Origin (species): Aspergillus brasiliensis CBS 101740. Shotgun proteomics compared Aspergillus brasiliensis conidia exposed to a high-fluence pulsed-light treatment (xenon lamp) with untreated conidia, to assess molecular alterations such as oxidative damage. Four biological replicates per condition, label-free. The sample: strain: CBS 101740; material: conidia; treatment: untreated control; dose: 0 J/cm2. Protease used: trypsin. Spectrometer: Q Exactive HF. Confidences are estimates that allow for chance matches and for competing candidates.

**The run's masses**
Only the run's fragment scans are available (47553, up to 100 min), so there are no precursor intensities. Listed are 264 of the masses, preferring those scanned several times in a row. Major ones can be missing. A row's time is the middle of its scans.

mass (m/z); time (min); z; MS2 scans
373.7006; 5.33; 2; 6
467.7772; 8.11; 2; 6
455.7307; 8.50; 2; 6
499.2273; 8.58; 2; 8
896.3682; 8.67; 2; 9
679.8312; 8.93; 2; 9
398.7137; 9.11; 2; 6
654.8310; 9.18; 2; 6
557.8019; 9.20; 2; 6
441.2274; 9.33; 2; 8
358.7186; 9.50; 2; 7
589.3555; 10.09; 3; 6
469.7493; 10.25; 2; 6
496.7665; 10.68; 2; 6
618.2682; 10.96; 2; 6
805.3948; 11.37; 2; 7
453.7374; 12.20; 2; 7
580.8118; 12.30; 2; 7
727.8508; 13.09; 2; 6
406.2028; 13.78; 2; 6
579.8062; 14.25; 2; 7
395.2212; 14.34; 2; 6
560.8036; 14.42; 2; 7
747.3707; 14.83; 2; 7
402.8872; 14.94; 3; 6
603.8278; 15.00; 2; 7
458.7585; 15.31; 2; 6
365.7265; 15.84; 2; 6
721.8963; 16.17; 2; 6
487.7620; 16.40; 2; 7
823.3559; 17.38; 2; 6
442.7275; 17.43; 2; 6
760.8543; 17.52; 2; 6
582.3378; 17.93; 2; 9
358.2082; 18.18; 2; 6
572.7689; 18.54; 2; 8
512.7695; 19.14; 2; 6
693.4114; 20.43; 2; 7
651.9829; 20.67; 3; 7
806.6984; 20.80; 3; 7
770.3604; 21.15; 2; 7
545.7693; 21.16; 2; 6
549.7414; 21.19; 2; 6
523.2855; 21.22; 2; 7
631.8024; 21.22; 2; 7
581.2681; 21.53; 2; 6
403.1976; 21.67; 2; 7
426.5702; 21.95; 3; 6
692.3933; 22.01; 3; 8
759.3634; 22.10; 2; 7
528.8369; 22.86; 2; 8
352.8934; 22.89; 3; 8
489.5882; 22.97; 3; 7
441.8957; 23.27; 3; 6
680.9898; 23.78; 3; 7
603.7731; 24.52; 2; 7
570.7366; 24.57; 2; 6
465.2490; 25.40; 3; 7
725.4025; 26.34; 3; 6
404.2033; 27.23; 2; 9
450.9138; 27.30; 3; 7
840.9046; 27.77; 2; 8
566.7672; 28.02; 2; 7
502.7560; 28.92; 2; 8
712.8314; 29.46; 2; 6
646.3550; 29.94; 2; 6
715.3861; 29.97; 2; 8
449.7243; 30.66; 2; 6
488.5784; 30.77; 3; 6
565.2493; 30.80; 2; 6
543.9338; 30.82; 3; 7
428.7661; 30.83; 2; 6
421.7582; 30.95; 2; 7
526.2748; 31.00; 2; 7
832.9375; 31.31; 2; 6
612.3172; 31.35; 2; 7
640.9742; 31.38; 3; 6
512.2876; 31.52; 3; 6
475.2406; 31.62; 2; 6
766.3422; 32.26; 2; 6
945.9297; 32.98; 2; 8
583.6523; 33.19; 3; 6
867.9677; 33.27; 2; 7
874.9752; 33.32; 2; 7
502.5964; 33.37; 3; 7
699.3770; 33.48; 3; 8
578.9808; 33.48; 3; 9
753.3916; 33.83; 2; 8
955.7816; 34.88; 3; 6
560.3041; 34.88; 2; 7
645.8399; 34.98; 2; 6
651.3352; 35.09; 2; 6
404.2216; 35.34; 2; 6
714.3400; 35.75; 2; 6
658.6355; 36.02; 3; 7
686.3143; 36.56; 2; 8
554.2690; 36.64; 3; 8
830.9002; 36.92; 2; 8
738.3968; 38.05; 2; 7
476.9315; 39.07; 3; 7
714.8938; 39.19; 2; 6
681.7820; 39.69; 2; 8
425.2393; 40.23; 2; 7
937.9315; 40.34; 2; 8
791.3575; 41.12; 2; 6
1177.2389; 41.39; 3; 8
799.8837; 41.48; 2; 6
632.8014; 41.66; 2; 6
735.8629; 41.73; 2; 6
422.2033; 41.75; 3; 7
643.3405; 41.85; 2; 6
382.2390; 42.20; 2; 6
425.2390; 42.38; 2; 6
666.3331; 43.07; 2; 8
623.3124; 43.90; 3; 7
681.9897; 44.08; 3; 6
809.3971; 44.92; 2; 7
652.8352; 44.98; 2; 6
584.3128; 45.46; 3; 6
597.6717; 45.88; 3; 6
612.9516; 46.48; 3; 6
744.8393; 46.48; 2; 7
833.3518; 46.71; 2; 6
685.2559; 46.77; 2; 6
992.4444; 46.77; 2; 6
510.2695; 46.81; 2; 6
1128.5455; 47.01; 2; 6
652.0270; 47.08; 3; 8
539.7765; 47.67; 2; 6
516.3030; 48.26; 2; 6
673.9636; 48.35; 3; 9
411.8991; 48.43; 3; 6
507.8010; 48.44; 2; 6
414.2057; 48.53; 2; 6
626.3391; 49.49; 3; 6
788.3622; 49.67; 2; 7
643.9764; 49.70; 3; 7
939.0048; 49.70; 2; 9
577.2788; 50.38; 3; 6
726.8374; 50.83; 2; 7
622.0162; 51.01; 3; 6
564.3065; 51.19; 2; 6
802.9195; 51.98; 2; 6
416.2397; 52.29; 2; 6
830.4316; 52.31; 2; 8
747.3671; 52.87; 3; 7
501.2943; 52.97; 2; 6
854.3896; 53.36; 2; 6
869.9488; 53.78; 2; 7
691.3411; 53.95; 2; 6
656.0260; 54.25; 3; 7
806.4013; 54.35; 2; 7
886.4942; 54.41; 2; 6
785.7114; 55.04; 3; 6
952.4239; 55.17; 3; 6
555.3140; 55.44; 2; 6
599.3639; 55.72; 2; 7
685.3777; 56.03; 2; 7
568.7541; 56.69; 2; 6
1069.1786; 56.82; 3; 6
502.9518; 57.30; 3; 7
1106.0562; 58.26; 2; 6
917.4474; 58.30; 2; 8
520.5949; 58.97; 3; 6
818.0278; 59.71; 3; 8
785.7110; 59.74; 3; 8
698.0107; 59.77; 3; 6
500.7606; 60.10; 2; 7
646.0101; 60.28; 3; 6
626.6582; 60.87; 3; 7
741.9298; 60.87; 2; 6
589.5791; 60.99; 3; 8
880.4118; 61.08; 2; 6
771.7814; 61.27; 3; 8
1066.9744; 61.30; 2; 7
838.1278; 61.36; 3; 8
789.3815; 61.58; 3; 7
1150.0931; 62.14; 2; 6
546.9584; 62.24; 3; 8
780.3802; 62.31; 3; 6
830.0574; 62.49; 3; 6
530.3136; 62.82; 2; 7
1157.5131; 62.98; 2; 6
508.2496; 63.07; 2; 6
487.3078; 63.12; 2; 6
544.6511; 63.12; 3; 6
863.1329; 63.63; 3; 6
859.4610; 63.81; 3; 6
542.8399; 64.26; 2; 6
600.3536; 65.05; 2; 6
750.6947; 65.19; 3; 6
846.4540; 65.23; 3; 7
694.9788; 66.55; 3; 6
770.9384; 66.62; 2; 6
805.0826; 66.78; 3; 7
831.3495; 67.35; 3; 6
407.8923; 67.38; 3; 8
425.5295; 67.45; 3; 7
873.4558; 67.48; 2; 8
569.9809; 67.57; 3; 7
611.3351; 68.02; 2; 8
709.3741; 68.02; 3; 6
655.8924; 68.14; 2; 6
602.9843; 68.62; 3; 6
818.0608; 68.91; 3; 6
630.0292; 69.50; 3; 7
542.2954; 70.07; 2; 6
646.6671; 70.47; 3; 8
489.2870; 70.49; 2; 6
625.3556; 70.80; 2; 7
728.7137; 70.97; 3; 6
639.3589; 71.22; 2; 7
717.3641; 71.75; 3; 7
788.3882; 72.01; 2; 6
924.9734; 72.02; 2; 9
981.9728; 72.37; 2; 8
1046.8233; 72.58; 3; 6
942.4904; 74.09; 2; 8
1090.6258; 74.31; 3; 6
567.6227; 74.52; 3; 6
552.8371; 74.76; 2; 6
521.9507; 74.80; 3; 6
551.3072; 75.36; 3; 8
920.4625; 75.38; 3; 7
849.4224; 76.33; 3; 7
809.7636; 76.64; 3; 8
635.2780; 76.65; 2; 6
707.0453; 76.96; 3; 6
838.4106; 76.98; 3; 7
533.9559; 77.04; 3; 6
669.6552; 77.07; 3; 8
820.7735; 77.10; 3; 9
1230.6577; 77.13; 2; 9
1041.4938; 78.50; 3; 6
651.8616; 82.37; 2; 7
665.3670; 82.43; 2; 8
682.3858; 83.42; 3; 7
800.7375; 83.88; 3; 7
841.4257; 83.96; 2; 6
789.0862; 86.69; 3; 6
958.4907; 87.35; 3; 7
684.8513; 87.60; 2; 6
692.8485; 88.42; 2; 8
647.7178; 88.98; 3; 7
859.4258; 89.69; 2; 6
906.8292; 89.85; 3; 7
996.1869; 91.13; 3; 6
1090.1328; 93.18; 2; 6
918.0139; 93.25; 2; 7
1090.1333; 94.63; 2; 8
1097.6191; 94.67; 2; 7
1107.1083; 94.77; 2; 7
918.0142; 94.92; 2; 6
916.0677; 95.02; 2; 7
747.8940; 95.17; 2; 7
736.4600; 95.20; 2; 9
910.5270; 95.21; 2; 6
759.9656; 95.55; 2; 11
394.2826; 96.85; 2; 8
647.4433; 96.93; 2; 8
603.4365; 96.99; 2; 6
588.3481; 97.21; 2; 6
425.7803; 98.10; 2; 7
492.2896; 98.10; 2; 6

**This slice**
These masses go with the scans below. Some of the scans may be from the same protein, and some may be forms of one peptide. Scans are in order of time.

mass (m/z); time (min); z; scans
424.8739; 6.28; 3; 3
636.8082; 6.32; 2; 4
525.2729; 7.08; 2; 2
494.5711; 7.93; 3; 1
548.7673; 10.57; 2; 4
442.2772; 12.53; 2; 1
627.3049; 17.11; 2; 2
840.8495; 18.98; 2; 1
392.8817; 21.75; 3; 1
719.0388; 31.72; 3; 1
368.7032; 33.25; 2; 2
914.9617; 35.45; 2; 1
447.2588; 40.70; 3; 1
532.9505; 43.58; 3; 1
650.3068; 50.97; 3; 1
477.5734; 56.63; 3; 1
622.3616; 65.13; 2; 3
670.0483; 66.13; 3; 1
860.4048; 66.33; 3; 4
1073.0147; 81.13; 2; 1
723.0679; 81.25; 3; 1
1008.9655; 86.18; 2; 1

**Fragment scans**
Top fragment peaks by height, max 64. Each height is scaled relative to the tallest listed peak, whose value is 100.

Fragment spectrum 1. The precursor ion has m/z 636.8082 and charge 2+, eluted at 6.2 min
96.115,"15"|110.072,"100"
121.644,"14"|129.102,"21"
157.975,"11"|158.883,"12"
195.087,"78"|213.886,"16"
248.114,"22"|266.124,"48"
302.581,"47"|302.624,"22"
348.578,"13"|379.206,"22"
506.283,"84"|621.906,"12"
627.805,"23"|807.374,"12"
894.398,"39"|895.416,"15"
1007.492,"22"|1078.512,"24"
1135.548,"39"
What each peak is:
Imm-H	110.072
b2	195.087
b3-H2O	248.114
b3	266.124
b4	379.206
y4	506.283
precursor-H2O++	627.805
y7	807.374
y8	894.398
y9	1007.492
y10	1078.512
y11	1135.548
Proposed peptide: HGALSGDEPPHR
Estimated probability: 99%

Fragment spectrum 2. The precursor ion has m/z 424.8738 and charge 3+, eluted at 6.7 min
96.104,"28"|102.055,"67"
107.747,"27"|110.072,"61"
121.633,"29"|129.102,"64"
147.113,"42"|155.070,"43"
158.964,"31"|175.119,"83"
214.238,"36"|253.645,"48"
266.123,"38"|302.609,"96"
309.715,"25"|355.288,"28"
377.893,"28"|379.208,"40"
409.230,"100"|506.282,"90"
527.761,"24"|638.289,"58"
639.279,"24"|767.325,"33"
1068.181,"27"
Same neutral mass as scan 1, in a different charge state and at about the same time. The peaks in common include scan 1's b3, b4 and y4.
What each peak is:
Imm-E	102.055
Imm-H	110.072
y1	175.119
y4++	253.645
b3	266.123
b4	379.208
y3	409.230
y4	506.282
b7	638.289
b8	767.325
Proposed peptide: HGALSGDEPPHR
Estimated probability: 99%

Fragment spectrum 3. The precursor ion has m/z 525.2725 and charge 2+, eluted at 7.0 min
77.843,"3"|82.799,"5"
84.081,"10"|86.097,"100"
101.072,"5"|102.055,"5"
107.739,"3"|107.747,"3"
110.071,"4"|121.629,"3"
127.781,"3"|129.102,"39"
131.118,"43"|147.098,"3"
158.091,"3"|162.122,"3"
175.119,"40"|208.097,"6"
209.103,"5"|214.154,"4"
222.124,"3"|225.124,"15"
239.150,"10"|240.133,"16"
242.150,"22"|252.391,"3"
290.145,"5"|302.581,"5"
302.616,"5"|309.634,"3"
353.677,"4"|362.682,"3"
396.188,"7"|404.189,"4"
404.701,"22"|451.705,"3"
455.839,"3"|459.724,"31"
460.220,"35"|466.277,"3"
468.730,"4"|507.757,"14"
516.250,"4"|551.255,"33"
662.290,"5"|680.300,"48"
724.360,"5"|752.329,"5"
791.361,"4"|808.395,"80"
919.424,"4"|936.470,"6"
What each peak is:
Imm-K-NH3	84.081
Imm-L/I	86.097
Imm-Q	101.072
Imm-E	102.055
y1-NH3	158.091
y1	175.119
a2	214.154
b2-NH3	225.124
b2	242.150
y2	290.145
y6-NH3++	396.188
y3	404.189
y6++	404.701
y7-H2O++	459.724
y7-NH3++	460.220
y7++	468.730
y4	551.255
y5-H2O	662.290
y5	680.300
y6-NH3	791.361
y6	808.395
y7-NH3	919.424
Proposed peptide: IQKEFNDR
Estimated probability: 99%

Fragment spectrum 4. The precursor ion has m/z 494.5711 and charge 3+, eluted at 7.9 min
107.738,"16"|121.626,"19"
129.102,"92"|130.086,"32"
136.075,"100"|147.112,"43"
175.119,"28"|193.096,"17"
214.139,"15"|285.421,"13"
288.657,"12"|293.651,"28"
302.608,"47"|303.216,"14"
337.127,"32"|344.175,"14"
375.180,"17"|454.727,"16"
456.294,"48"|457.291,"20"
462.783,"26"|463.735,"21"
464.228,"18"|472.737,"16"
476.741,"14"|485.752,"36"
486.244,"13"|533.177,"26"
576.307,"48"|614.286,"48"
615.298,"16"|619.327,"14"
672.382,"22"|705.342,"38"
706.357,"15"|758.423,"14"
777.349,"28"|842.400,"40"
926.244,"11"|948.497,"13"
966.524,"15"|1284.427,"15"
What each peak is:
y1-H2O	129.102
y1-NH3	130.086
Imm-Y	136.075
y1	147.112
y5++	288.657
y2	303.216
y6-H2O++	344.175
y5	576.307
b6	614.286
b7	777.349
Proposed peptide: DGGRDLYEGTDRK
Estimated probability: 90%

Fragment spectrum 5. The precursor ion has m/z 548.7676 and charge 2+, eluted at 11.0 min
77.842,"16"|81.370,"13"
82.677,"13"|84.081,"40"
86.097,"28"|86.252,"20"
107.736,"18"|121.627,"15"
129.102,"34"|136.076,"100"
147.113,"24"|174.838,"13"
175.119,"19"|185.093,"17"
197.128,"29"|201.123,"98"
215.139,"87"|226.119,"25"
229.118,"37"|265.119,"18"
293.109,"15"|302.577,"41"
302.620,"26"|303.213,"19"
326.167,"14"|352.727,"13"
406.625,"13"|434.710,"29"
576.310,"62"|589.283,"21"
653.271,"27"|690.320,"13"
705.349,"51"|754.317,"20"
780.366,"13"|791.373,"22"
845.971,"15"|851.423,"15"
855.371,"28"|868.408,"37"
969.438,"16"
Relative to scan 4, the neutral mass is about 385.17 Da lighter. The peaks in common include scan 4's y1, y2 and y5. Shifted by that mass: that scan's b6 to 229.118 (b2 here).
What each peak is:
Imm-K-NH3	84.081
Imm-L/I	86.097
y1-H2O	129.102
Imm-Y	136.076
y1	147.113
a2	201.123
b2	229.118
y2	303.213
y7++	434.710
y5	576.310
y6	705.349
y7	868.408
Proposed peptide: DLYEGTDRK
Estimated probability: 99%

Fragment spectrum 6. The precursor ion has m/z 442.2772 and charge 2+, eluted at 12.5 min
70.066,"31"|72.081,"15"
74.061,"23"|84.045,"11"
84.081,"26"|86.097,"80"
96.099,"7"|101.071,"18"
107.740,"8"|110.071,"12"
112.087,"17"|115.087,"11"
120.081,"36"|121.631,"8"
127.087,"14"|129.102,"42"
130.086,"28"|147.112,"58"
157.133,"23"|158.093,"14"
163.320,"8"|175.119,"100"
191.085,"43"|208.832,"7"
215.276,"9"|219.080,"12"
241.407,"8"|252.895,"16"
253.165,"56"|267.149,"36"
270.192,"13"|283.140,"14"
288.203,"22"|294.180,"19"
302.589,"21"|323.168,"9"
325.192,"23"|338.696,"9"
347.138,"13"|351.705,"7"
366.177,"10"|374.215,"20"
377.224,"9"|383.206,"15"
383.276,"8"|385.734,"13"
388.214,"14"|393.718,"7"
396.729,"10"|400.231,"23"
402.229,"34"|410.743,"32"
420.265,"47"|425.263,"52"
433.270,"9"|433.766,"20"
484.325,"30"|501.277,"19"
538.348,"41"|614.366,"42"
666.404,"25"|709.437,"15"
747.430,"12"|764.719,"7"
What each peak is:
Imm-P	70.066
Imm-T	74.061
Imm-Q-NH3	84.045
Imm-L/I	86.097
Imm-Q	101.071
Imm-R-NH3	112.087
y1-NH3	158.093
y1	175.119
b2-NH3	253.165
b2	270.192
y6-NH3++	377.224
y3-NH3	383.206
b3	383.276
y6++	385.734
y3	400.231
precursor-H2O++	433.270
precursor-NH3++	433.766
b4	484.325
y4	501.277
y5	614.366
b6	709.437
Proposed peptide: IRLTPQR
Estimated probability: 98%
Probably co-isolated: M[Oxidation]AQLHLR/2 at m/z 442.74, with b2 219.080, y2 288.203, b3 347.138, y3 425.263, y4 538.348, y5 666.404

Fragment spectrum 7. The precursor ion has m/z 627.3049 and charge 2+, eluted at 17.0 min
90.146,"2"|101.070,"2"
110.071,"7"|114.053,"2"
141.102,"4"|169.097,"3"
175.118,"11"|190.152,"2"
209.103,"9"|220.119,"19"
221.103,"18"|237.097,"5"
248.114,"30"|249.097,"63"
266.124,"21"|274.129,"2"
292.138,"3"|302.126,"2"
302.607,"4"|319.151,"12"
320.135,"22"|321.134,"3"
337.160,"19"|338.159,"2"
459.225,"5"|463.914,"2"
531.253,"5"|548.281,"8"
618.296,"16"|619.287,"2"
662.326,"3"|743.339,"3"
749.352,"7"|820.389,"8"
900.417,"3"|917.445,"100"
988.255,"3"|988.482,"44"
What each peak is:
a1	101.070
Imm-H	110.071
int(AP-CO)	141.102
int(AP)	169.097
y1	175.118
int(HA)	209.103
b2-H2O	248.114
b2-NH3	249.097
b2	266.124
b3-H2O	319.151
b3-NH3	320.135
b3	337.160
y8++	459.225
y4-NH3	531.253
y4	548.281
precursor-H2O++	618.296
y5	662.326
y6	749.352
y7	820.389
y8-NH3	900.417
y8	917.445
y9	988.482
Proposed peptide: QHAPASNPFER
Estimated probability: 99%

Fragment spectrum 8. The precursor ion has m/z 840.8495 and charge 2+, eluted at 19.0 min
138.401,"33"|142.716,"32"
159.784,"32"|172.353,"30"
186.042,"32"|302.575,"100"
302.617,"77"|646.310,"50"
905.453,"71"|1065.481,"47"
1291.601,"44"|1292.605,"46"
What each peak is:
y10++	646.310
y7	905.453
y8	1065.481
y10	1291.601
y10 isotope	1292.605
Proposed peptide: C[Carbamidomethyl]DNPEC[Carbamidomethyl]PRPTC[Carbamidomethyl]FK
Estimated probability: 90%

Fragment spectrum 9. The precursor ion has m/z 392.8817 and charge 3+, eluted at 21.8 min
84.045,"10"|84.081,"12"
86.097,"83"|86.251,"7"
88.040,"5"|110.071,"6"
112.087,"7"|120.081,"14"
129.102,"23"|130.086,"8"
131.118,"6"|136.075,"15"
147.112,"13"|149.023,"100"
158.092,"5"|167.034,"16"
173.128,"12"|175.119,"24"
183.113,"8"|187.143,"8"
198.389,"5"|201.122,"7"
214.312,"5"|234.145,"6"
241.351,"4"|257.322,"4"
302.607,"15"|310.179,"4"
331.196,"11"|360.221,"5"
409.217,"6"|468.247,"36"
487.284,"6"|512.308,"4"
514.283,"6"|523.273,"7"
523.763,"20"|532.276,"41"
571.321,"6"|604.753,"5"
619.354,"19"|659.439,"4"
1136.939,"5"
What each peak is:
Imm-Q-NH3	84.045
Imm-L/I	86.097
Imm-R-NH3	112.087
Imm-F	120.081
y1-NH3	158.092
y1	175.119
y5++	310.179
y3	409.217
y7++	468.247
y8-H2O++	523.273
y8-NH3++	523.763
y8++	532.276
y5	619.354
Proposed peptide: IQC[Carbamidomethyl]RPIFSR
Estimated probability: 99%

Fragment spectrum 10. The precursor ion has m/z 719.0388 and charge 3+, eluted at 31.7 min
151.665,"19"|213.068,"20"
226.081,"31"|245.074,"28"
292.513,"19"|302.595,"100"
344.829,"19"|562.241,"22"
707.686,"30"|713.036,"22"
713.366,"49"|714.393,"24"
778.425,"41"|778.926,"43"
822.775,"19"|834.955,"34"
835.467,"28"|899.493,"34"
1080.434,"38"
What each peak is:
b2-NH3	226.081
y5	562.241
precursor-H2O+++	713.036
precursor-NH3+++	713.366
y14++	778.425
y14++ isotope	778.926
y15++	834.955
y16++	899.493
Proposed peptide: QNDEIEIRPGLVTKDENGK
Estimated probability: 60%
Also possible: something unlisted [40%]

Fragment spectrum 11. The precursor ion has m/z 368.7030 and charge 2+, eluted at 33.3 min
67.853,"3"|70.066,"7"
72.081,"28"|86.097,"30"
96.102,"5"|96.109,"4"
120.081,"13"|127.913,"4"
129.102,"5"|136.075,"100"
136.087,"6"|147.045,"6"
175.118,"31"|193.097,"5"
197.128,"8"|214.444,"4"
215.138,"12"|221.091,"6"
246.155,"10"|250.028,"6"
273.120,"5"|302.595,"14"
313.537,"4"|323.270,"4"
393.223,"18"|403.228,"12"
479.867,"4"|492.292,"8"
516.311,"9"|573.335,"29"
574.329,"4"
What each peak is: none made
Proposed peptide: unidentified

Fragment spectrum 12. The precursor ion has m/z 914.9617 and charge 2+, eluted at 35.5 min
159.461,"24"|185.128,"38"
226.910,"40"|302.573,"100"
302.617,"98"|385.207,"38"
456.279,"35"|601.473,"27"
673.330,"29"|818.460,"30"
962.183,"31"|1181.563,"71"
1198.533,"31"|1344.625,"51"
What each peak is:
b2	185.128
b4	385.207
y11	1181.563
y12	1344.625
Proposed peptide: ALAEVYGSSDGQEKFVK at M+1
Estimated probability: 90%

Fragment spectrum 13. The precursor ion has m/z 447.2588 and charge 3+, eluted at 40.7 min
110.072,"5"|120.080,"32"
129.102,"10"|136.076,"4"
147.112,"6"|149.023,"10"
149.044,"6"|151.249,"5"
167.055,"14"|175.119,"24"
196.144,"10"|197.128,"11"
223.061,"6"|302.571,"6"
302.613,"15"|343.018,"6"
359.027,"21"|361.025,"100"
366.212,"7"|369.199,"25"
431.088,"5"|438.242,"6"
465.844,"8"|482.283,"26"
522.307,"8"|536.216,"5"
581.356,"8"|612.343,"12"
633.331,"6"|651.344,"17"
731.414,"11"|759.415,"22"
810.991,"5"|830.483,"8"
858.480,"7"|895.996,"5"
What each peak is:
Imm-H	110.072
Imm-F	120.080
y1	175.119
y3	369.199
b4-H2O	438.242
y4	482.283
y5	581.356
b6	612.343
a7	731.414
b7	759.415
a8	830.483
b8	858.480
Proposed peptide: ADRLVGFVLGHR
Estimated probability: 90%

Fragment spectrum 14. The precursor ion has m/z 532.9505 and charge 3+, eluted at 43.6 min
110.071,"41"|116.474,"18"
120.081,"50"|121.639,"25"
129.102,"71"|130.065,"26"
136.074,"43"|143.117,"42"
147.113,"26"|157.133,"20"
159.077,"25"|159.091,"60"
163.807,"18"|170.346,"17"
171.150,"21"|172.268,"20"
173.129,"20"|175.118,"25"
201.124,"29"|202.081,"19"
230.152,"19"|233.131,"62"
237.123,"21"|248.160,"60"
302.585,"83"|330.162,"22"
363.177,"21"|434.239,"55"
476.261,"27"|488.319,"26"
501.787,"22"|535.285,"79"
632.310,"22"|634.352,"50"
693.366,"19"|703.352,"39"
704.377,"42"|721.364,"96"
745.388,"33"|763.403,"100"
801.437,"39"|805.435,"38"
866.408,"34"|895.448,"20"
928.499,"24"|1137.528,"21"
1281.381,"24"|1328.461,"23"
What each peak is:
Imm-H	110.071
y1-H2O	129.102
y1	147.113
Imm-W	159.091
int(VT-CO)	173.129
int(VT)	201.124
y2-H2O	230.152
y2	248.160
b4	363.177
y3	434.239
b5	476.261
y4	535.285
y5	634.352
a8	693.366
b8-H2O	703.352
b8	721.364
y6-H2O	745.388
y6	763.403
Proposed peptide: GPHAITSGIEVTWTK
Estimated probability: 99%

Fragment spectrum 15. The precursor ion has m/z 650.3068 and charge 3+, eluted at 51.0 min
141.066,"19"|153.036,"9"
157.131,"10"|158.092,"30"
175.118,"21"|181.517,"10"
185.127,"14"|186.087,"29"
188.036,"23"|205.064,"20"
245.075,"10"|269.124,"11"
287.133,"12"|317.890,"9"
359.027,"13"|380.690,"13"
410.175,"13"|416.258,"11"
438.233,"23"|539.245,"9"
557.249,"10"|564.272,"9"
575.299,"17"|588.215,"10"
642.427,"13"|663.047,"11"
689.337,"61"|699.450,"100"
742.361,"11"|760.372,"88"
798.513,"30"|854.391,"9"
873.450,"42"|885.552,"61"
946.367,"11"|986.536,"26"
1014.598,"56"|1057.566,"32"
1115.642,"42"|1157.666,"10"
What each peak is:
b2-CH4SO	141.066
int(AGG)	186.087
b2	205.064
y8++	380.690
y4	438.233
y5	575.299
y7	689.337
y8-H2O	742.361
y8	760.372
y9	873.450
y10	986.536
y11	1057.566
Proposed peptide: GM[Oxidation]NDEETVALIAGGHSFGK
Estimated probability: 90%

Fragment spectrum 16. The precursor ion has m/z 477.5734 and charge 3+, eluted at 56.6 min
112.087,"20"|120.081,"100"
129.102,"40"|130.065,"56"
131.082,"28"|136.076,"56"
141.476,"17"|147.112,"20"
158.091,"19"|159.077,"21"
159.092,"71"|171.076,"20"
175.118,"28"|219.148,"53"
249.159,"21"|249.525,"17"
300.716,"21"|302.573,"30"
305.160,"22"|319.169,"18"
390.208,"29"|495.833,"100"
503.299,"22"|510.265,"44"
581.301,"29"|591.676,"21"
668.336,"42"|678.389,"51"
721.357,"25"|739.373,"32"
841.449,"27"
What each peak is:
Imm-R-NH3	112.087
Imm-F	120.081
int(AS-CO)	131.082
y1-NH3	158.091
int(AS)	159.077
Imm-W	159.092
y1	175.118
a2	219.148
y2-NH3	305.160
y4	510.265
y5	581.301
y6	668.336
y7-H2O	721.357
y7	739.373
Proposed peptide: FVSTAWASASTFR
Estimated probability: 90%

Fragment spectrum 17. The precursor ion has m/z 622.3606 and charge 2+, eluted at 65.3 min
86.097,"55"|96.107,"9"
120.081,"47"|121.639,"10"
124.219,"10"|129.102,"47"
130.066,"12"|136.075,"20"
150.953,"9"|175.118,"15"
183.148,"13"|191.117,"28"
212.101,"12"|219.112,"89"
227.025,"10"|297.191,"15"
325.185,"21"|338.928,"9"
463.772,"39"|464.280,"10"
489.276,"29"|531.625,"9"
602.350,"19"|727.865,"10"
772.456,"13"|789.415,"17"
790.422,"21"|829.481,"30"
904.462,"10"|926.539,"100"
What each peak is:
Imm-L/I	86.097
Imm-F	120.081
y1	175.118
a2	191.117
int(PGG)	212.101
b2	219.112
int(AVPG)	325.185
y10++	463.772
y5	489.276
y6	602.350
y8	772.456
y9	829.481
y10	926.539
Proposed peptide: FAVPGGLIGVGTR
Estimated probability: 99%

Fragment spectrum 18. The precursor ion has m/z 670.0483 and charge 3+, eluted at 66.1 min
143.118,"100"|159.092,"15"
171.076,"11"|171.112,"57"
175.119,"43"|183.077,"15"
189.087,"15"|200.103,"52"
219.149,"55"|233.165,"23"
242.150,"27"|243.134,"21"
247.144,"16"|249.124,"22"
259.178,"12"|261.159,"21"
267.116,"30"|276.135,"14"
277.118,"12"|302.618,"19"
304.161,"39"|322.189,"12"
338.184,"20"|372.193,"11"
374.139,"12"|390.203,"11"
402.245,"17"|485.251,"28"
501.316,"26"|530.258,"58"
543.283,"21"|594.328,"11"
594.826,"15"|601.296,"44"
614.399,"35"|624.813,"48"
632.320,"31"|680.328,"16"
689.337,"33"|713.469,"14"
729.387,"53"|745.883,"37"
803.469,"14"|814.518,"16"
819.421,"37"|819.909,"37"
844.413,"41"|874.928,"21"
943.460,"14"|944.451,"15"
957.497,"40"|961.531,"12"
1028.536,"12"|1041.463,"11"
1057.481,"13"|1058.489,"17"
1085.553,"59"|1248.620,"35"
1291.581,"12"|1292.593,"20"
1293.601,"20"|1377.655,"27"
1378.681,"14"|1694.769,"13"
What each peak is:
y1	175.119
b3	322.189
y4	402.245
y5	501.316
y11++	594.328
y11++ isotope	594.826
y6	614.399
y7	713.469
y8	814.518
Proposed peptide: AHLLTLTAPEM[Oxidation]TVLVGGLR
Estimated probability: 90%
Probably co-isolated: GLAQFLEYGAIDKAPEER/3 at m/z 669.68, with b2 171.112, b3 242.150, y2 304.161, y4 530.258, y5 601.296, y6 729.387, y7 844.413, y8 957.497, y9 1028.536, y11 1248.620

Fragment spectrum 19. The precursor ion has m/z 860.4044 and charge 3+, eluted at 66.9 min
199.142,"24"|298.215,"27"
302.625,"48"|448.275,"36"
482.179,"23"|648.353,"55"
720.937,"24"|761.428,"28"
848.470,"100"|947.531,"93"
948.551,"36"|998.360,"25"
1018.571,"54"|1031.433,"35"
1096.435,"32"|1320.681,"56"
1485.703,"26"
What each peak is: none made
Proposed peptide: no confident match

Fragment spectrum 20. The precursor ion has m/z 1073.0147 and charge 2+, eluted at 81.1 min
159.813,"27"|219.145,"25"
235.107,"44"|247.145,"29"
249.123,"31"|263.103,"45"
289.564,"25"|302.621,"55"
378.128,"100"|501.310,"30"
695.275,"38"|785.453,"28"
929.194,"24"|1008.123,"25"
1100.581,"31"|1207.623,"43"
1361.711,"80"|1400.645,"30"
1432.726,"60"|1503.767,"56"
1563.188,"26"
What each peak is:
a2	235.107
b2	263.103
b3	378.128
b6-H2O	695.275
y6	785.453
y9	1100.581
y11	1361.711
y12	1432.726
y13	1503.767
Proposed peptide: DFDYTAAFNSLDYYALKK
Estimated probability: 90%

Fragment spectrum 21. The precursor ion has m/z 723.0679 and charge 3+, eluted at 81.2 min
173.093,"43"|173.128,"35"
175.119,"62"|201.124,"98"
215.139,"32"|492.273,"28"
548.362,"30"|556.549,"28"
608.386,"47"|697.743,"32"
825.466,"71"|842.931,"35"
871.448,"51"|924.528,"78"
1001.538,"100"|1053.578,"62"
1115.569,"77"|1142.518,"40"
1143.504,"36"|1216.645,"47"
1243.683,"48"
What each peak is:
y1	175.119
b9-H2O++	492.273
y4	548.362
b6	608.386
y6	825.466
y7	924.528
b9	1001.538
y8	1053.578
b11	1243.683
Proposed peptide: GRLPAIYTELEVNYFLLR
Estimated probability: 90%

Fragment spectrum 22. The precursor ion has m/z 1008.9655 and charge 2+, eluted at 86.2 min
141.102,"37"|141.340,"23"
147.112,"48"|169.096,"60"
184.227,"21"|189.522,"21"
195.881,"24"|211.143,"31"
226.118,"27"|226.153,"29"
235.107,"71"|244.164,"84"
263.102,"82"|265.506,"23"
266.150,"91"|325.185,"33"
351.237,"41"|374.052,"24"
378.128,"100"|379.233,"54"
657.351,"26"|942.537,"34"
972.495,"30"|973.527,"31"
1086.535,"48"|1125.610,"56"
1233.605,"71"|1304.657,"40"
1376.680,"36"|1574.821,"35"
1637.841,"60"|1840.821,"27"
Relative to scan 20, this peptide measures about 128.10 Da lighter. Recurring here: scan 20's b2 and b3. Moved by the same mass: scan 20's y6 to 657.351 (y5 here), y9 to 972.495 (y8 here), y11 to 1233.605 (y10 here), y12 to 1304.657 (y11 here).
What each peak is:
y1	147.112
a2	235.107
b2	263.102
b3	378.128
y5	657.351
y8	972.495
y9	1086.535
y10	1233.605
y11	1304.657
Proposed peptide: DFDYTAAFNSLDYYALK
Estimated probability: 99%

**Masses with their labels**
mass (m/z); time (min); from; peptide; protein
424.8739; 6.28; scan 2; HGALSGDEPPHR; katG
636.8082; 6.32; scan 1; HGALSGDEPPHR; katG
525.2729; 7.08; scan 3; IQKEFNDR; katG
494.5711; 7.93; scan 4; DGGRDLYEGTDRK; katG
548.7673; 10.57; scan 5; DLYEGTDRK; katG
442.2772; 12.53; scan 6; IRLTPQR; katG
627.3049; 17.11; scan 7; QHAPASNPFER; katG
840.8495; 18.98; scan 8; C[Carbamidomethyl]DNPEC[Carbamidomethyl]PRPTC[Carbamidomethyl]FK; Eukaryotic translation initiation factor 2 subunit gamma (A0A1L9UHY7)
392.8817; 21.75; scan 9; IQC[Carbamidomethyl]RPIFSR; Eukaryotic translation initiation factor 2 subunit gamma (A0A1L9UHY7)
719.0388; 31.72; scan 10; QNDEIEIRPGLVTKDENGK (uncertain); Eukaryotic translation initiation factor 2 subunit gamma (A0A1L9UHY7), if the peptide is right
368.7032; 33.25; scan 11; unassigned; -
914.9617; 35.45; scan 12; ALAEVYGSSDGQEKFVK at M+1; katG
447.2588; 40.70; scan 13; ADRLVGFVLGHR; Eukaryotic translation initiation factor 2 subunit gamma (A0A1L9UHY7)
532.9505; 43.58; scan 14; GPHAITSGIEVTWTK; katG
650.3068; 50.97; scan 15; GM[Oxidation]NDEETVALIAGGHSFGK; katG
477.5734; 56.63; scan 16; FVSTAWASASTFR; katG
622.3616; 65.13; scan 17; FAVPGGLIGVGTR; Eukaryotic translation initiation factor 2 subunit gamma (A0A1L9UHY7)
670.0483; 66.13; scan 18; AHLLTLTAPEM[Oxidation]TVLVGGLR; katG
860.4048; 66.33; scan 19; unassigned; -
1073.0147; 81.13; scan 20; DFDYTAAFNSLDYYALKK; katG
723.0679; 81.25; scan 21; GRLPAIYTELEVNYFLLR; Eukaryotic translation initiation factor 2 subunit gamma (A0A1L9UHY7)
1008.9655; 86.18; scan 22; DFDYTAAFNSLDYYALK; katG

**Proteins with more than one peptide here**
- Scans 1, 2, 3, 4, 5, 6, 7, 12, 14, 15, 16, 18, 20 and 22: 13 peptides of Catalase-peroxidase (katG, A0A1L9UU10). These scans cover residues 39-67, 211-222, 269-287, 322-336, 484-496, 509-515, 535-542, 626-644, 684-696 and 719-735 of its 763 residues.
- Scans 8, 9, 13, 17 and 21: 5 peptides of Eukaryotic translation initiation factor 2 subunit gamma (ASPBRDRAFT_66284, A0A1L9UHY7). These scans cover residues 135-147, 353-361, 374-386 and 394-423 of its 513 residues. Scan 10 may belong here too.